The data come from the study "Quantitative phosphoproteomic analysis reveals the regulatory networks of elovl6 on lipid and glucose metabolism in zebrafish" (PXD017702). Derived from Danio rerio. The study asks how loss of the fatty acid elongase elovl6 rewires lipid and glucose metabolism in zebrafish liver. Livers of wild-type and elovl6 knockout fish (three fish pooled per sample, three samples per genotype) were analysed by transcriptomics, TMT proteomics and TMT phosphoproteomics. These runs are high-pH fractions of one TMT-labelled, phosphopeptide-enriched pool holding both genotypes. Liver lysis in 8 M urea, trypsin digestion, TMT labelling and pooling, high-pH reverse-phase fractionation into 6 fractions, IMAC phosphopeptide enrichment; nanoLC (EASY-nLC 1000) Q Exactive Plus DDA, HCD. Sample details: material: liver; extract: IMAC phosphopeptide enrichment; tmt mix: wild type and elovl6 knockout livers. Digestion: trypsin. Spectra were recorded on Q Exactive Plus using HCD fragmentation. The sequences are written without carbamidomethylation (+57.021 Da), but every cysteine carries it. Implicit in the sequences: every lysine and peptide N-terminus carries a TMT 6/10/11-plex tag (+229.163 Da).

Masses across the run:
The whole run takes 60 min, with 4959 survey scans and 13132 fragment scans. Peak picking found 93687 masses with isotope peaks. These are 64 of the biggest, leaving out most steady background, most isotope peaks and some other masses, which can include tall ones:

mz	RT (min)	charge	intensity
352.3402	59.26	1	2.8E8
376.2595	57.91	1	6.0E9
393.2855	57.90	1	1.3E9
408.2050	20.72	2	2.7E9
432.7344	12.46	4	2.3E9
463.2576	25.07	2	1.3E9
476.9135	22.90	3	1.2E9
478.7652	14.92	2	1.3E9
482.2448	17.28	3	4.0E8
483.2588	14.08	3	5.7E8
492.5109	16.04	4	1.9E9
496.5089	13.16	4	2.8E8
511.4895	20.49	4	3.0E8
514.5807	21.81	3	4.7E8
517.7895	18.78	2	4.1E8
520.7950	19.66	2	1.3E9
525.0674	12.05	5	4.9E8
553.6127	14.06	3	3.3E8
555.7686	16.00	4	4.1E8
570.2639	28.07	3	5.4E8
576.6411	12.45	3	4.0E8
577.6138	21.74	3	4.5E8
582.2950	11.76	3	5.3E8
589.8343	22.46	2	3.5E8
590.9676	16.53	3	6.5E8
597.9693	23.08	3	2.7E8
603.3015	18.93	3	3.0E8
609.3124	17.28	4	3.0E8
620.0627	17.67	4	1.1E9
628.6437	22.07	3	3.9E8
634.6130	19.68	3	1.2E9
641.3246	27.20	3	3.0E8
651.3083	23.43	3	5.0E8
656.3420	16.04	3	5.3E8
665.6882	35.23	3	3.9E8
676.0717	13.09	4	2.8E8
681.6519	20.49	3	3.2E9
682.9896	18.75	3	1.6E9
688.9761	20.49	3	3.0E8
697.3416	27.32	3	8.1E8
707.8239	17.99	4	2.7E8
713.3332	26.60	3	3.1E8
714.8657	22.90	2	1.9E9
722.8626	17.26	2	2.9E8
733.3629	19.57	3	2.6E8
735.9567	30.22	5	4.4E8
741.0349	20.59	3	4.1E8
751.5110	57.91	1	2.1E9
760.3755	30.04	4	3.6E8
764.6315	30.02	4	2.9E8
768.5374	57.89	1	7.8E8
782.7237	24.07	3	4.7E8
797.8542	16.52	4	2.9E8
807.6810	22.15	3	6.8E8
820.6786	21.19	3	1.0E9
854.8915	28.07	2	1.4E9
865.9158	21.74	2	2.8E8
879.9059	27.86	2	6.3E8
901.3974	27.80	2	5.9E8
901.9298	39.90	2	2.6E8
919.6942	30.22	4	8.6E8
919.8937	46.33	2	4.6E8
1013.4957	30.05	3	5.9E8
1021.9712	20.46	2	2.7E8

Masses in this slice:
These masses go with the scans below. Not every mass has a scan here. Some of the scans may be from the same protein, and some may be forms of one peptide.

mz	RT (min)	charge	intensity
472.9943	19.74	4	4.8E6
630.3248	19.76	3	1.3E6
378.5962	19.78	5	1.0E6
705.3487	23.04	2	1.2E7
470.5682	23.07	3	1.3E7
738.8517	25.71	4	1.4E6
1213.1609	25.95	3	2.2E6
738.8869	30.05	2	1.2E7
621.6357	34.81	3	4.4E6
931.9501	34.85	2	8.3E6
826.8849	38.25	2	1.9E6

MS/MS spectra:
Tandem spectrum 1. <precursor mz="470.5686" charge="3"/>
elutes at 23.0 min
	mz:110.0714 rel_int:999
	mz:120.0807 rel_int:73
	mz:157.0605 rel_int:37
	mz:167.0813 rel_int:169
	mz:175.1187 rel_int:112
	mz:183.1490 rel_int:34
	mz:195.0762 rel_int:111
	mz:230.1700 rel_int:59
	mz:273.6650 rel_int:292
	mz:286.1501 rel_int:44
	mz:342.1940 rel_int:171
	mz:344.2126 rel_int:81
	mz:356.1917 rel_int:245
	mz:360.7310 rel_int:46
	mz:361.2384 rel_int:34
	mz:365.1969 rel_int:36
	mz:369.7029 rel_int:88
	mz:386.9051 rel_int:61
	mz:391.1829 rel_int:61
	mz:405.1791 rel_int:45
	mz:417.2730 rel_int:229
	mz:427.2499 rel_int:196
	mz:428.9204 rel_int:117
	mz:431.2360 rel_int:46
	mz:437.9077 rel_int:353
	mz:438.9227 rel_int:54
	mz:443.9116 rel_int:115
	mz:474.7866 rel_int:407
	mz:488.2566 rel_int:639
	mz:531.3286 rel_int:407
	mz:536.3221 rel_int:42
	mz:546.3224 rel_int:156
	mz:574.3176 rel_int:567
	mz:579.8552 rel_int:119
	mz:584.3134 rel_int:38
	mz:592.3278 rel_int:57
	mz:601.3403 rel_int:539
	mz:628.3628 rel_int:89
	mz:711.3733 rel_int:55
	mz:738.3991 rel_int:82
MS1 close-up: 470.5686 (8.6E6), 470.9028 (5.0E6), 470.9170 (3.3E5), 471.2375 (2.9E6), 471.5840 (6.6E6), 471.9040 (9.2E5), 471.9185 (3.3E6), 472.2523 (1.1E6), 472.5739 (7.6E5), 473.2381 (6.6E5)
Fragment assignments: y1 (175.1187), y3 (431.2360), y4 (488.2566), y5 (601.3403), y6 (738.3991), y6 2+ (369.7029), b1 (344.2126), b4 2+ (405.1791), y2-NH3 (286.1501), y5-NH3 (584.3134), b2-H3PO4 (427.2499), b3-H3PO4 (574.3176), b4-H3PO4 (711.3733), b4-H3PO4 2+ (356.1917), precursor-H3PO4 3+ (437.9077), immonium H (110.0714), immonium F (120.0807), intact tag (230.1700)
Potential peptides:
  NT[Phospho]FHLGQQR (prob. 99%)

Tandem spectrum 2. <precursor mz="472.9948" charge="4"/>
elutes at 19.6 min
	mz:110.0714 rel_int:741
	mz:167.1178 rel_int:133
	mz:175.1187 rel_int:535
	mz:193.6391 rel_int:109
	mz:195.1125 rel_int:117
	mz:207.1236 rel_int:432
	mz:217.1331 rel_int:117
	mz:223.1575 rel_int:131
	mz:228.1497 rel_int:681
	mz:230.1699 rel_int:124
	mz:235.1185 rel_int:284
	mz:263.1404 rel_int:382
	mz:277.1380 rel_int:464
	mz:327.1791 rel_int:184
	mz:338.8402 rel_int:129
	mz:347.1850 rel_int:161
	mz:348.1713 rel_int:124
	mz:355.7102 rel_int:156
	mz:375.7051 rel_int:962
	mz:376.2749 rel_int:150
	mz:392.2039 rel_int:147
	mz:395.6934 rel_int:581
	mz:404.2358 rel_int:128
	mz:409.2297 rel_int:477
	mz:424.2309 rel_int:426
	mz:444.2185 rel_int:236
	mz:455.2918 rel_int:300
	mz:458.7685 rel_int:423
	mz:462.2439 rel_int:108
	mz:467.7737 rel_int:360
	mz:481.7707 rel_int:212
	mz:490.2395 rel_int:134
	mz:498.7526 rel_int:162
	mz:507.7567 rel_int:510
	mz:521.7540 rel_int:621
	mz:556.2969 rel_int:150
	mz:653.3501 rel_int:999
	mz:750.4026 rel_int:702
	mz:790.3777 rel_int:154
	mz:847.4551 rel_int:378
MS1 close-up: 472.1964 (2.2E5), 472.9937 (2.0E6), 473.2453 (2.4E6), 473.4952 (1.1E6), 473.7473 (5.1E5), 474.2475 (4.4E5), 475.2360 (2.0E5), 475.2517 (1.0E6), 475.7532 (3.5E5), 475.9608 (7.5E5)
Fragment assignments: y1 (175.1187), y3 (409.2297), y4 (556.2969), y5 (653.3501), y5 2+ (327.1791), y6 (750.4026), y6 2+ (375.7051), y7 (847.4551), y7 2+ (424.2309), b1 2+ (193.6391), b2 2+ (277.1380), b7 2+ (521.7540), b7 3+ (348.1713), y3-NH3 (392.2039), b2-H3PO4 (455.2918), b2-H3PO4 2+ (228.1497), b5-H2O (790.3777), b5-H3PO4 2+ (355.7102), b5-H2O 2+ (395.6934), b6-H3PO4 2+ (404.2358), b6-H2O 2+ (444.2185), int PP-CO (167.1178), int PP (195.1125), int PH-CO (207.1236), int PH (235.1185), int PASPH (490.2395), immonium H (110.0714), intact tag (230.1699)
Potential peptides:
  RS[Phospho]PASPHPPPFPHR (prob. 98%)

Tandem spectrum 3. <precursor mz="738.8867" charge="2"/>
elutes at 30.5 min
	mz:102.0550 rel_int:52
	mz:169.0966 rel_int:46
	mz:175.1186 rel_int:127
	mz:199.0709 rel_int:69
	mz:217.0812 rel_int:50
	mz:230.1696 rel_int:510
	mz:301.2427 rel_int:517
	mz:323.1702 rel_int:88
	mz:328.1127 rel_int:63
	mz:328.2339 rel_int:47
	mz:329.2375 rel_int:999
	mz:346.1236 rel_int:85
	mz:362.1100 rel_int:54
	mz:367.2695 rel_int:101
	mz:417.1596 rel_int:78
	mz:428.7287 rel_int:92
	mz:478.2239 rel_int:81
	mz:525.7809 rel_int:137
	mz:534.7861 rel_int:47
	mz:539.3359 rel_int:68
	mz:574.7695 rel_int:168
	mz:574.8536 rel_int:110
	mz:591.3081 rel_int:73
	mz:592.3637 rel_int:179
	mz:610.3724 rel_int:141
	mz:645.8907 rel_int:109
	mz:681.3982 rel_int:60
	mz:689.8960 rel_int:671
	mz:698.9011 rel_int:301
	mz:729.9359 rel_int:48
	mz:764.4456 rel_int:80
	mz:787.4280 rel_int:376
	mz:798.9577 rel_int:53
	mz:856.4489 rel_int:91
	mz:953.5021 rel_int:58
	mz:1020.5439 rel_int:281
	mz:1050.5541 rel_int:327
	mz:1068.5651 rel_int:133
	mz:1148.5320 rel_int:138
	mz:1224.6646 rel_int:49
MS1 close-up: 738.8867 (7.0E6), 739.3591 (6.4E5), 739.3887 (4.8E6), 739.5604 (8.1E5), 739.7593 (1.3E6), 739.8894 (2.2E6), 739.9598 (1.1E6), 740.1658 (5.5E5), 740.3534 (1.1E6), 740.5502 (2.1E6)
Fragment assignments: y1 (175.1186), y4 (478.2239), y5 (591.3081), y7 (787.4280), y10 (1148.5320), y10 2+ (574.7695), b1 (329.2375), y8-H3PO4 (856.4489), y8-H3PO4 2+ (428.7287), y9-H3PO4 (953.5021), y10-H3PO4 (1050.5541), y10-H3PO4 2+ (525.7809), b4-H3PO4 (592.3637), b8-H2O (1068.5651), a1 (301.2427), precursor-H3PO4 2+ (689.8960), int SE-H2O (199.0709), int SE (217.0812), int PPS[Phospho] (362.1100), immonium E (102.0550), intact tag (230.1696)
Potential peptides:
  VPPS[Phospho]PVISSER (prob. 99%)

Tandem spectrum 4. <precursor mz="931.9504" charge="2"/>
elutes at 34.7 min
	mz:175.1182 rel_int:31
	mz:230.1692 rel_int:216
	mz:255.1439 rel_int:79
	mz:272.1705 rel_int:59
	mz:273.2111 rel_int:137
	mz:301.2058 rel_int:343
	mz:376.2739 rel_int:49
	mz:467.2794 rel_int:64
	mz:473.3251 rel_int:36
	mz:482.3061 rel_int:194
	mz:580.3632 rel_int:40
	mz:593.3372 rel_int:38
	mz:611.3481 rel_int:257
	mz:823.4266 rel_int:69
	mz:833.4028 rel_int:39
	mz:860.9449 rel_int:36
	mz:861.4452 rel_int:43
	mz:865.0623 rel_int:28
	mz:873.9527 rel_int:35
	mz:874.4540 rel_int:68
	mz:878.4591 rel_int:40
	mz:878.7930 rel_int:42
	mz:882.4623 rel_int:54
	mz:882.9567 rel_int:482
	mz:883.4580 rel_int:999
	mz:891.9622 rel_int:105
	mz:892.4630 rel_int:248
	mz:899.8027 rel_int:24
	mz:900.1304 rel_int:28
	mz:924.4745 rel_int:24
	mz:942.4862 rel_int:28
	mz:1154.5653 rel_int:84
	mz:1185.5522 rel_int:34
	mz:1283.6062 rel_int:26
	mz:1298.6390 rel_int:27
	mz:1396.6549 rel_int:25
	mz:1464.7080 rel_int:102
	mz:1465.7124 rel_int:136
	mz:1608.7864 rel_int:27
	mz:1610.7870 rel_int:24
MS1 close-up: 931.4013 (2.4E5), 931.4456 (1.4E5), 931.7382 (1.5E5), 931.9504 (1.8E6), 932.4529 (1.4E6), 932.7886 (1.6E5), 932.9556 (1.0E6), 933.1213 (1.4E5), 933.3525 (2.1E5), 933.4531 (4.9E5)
Fragment assignments: y1 (175.1182), y2 (272.1705), y4 (482.3061), y5 (611.3481), y7 (823.4266), y8 (924.4745), y10 (1185.5522), y11 (1298.6390), b1 (301.2058), y2-NH3 (255.1439), y5-H2O (593.3372), y13-H3PO4 (1464.7080), b3-H3PO4 (467.2794), b4-H3PO4 (580.3632), b7-H3PO4 (942.4862), b9-H3PO4 (1154.5653), b10-H3PO4 (1283.6062), a1 (273.2111), precursor-H3PO4 2+ (882.9567), intact tag (230.1692), precursor-H3PO4 2+ M+1 (883.4580), y13-H3PO4 M+1 (1465.7124)
Potential peptides:
  APS[Phospho]ICTTPDEPIPR (prob. 99%)

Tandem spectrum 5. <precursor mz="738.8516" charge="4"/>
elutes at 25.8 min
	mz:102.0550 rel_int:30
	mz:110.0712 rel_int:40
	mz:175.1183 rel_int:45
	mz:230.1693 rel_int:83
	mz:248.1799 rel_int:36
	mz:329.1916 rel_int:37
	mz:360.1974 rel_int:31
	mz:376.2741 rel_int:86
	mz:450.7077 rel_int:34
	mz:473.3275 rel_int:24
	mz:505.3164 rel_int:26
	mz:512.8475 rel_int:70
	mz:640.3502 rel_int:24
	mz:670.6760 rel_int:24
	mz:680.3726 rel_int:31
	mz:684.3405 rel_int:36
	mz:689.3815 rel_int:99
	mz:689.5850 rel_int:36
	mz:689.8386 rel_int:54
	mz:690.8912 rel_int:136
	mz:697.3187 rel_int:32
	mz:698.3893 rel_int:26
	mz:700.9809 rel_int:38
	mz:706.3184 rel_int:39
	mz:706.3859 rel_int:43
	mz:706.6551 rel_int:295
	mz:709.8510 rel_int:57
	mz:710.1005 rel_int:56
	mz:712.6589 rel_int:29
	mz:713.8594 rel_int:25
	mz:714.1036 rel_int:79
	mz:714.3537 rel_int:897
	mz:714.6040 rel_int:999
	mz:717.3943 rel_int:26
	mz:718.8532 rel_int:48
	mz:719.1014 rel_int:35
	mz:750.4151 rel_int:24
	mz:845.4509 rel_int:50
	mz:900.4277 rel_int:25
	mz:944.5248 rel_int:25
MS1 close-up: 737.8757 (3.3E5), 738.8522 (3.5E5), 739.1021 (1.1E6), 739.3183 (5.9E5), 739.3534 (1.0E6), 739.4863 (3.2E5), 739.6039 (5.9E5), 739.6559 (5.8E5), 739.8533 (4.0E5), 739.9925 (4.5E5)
Fragment assignments: y1 (376.2741), y2 (505.3164), y5 (750.4151), precursor-H3PO4 4+ (714.3537), immonium E (102.0550), intact tag (230.1693), precursor-H3PO4 4+ M+1 (714.6040)
Potential peptides:
  RS[Phospho]PYEGEGQEEGSRSMLSSAEK (prob. 15%)
  RSPYEGEGQEEGSRS[Phospho]MLSSAEK (prob. 15%)
  RSPYEGEGQEEGS[Phospho]RSMLSSAEK (prob. 15%)
  RSPY[Phospho]EGEGQEEGSRSMLSSAEK (prob. 10%)

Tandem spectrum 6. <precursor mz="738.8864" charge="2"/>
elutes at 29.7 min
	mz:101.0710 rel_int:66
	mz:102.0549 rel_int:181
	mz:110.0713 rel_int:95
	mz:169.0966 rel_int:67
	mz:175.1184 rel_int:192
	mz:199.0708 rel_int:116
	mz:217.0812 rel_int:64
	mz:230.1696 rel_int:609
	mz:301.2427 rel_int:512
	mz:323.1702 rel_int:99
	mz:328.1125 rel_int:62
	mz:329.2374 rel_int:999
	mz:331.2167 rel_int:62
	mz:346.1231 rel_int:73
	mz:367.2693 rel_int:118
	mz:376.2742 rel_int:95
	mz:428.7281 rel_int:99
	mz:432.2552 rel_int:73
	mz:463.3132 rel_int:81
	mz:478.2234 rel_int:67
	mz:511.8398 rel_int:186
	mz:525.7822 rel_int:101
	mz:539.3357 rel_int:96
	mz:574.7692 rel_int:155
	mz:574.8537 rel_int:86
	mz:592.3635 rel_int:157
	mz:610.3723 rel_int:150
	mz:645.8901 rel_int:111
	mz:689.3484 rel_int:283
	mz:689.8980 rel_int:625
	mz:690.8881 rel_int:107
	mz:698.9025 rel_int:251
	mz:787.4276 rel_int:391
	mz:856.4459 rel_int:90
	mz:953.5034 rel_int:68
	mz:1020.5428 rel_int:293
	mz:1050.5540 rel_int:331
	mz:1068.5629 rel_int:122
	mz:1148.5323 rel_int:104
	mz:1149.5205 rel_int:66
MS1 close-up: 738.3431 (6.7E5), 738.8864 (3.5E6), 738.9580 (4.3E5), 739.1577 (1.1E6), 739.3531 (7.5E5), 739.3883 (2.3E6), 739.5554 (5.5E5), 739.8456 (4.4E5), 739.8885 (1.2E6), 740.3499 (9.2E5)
The same precursor as scan 3. The peaks in common include that scan's b1, y1, y4, y7, y10 and y10 2+.
Fragment assignments: y1 (175.1184), y4 (478.2234), y7 (787.4276), y10 (1148.5323), y10 2+ (574.7692), b1 (329.2374), y8-H3PO4 (856.4459), y8-H3PO4 2+ (428.7281), y9-H3PO4 (953.5034), y10-H3PO4 (1050.5540), y10-H3PO4 2+ (525.7822), b4-H3PO4 (592.3635), b8-H2O (1068.5629), a1 (301.2427), precursor-H3PO4 2+ (689.8980), int SE-H2O (199.0708), int SE (217.0812), immonium E (102.0549), intact tag (230.1696)
Potential peptides:
  VPPS[Phospho]PVISSER (prob. 99%)

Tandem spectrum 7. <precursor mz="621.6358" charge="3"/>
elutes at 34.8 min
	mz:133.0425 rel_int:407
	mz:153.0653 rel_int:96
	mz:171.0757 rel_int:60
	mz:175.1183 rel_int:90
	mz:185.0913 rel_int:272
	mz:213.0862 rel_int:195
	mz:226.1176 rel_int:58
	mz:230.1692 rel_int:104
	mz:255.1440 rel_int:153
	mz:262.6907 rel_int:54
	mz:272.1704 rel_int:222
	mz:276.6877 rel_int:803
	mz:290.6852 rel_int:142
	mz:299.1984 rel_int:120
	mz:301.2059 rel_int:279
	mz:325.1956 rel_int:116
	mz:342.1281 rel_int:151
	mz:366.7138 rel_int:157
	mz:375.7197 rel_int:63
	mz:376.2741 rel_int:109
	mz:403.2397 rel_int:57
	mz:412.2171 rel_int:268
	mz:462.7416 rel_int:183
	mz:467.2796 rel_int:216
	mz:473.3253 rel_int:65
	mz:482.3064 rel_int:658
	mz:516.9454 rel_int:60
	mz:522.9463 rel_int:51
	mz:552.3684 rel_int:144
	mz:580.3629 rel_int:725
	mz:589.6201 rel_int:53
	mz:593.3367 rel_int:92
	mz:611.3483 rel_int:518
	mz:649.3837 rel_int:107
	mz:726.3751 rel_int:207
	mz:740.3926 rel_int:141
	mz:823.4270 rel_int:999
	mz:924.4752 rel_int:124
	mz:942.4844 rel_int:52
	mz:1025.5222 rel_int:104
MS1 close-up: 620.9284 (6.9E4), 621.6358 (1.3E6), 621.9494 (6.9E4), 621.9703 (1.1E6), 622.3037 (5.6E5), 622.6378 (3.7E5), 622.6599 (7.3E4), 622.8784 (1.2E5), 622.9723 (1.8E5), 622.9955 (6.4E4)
Same neutral mass as scan 4, in a different charge state and at about the same time. Recurring here: that scan's b1, y1, y2, y4, y5, y7 and y8.
Fragment assignments: y1 (175.1183), y2 (272.1704), y4 (482.3064), y5 (611.3483), y6 (726.3751), y7 (823.4270), y7 2+ (412.2171), y8 (924.4752), y8 2+ (462.7416), y9 (1025.5222), b1 (301.2059), y2-NH3 (255.1440), y5-H2O (593.3367), b3-H3PO4 (467.2796), b4-H3PO4 (580.3629), b5-H3PO4 (740.3926), b7-H3PO4 (942.4844), int PD-CO (185.0913), int PD (213.0862), int PDE (342.1281), immonium C(cam) (133.0425), intact tag (230.1692)
Potential peptides:
  APS[Phospho]ICTTPDEPIPR (prob. 99%)

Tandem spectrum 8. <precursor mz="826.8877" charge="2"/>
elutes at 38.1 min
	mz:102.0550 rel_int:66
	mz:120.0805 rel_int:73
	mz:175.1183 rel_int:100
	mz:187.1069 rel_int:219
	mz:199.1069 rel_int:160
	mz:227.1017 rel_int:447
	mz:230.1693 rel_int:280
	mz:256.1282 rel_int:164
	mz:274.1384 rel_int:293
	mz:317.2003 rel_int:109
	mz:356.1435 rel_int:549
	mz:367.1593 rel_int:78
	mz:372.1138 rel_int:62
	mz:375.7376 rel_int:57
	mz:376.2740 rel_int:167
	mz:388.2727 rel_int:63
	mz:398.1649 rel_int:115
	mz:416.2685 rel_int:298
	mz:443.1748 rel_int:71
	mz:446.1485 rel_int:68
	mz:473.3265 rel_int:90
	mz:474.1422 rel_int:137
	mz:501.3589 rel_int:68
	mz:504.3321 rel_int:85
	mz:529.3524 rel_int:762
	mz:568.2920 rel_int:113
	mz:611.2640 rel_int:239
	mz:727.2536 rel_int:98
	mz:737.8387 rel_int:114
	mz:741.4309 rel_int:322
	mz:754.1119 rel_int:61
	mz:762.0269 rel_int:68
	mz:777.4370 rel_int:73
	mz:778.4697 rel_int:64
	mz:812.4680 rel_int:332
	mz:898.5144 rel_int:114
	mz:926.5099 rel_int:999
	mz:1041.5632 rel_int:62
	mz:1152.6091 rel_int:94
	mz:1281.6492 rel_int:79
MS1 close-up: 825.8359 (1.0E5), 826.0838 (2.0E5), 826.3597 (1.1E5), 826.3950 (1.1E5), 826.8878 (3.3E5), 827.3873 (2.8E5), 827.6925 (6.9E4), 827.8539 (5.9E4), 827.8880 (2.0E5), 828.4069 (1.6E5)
Fragment assignments: y3 (372.1138), y6 (727.2536), b1 (317.2003), b2 (416.2685), b3 (529.3524), b5 (741.4309), b6 (812.4680), b7 (926.5099), b9 (1152.6091), b10 (1281.6492), y2-H3PO4 (187.1069), y3-H3PO4 (274.1384), a2 (388.2727), a3 (501.3589), a7 (898.5144), int PE-CO (199.1069), int PE (227.1017), int PEE (356.1435), int PDAN (398.1649), int PEES (443.1748), immonium E (102.0550), intact tag (230.1693)
Potential peptides:
  SVLPDANPEESS[Phospho]V (prob. 80%)
  SVLPDANPEES[Phospho]SV (prob. 20%)

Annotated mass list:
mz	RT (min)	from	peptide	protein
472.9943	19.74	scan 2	RS[Phospho]PASPHPPPFPHR	cpeb4b
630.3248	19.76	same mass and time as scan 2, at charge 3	RS[Phospho]PASPHPPPFPHR	cpeb4b
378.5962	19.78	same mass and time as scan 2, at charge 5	RS[Phospho]PASPHPPPFPHR	cpeb4b
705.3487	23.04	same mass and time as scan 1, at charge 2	NT[Phospho]FHLGQQR	mark2b
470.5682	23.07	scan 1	NT[Phospho]FHLGQQR	mark2b
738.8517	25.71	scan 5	RS[Phospho]PYEGEGQEEGSRSMLSSAEK (only a guess)	mark2b, if the peptide is right
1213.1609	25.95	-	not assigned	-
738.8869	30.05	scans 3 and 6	VPPS[Phospho]PVISSER	mark2b
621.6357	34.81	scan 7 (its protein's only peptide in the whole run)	APS[Phospho]ICTTPDEPIPR	si:ch211-203d1.3 (rests on one peptide)
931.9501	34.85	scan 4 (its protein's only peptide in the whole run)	APS[Phospho]ICTTPDEPIPR	si:ch211-203d1.3 (rests on one peptide)
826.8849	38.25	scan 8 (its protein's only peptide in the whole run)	SVLPDANPEESS[Phospho]V (site uncertain)	sema4c (rests on one peptide)

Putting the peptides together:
- Scans 1, 3 and 6: 2 peptides of MAP/microtubule affinity-regulating kinase 3 (mark2b, A0A8M3BAY8). These scans cover residues 439-449 and 571-579 of its 790 residues. Scan 5 may belong here too.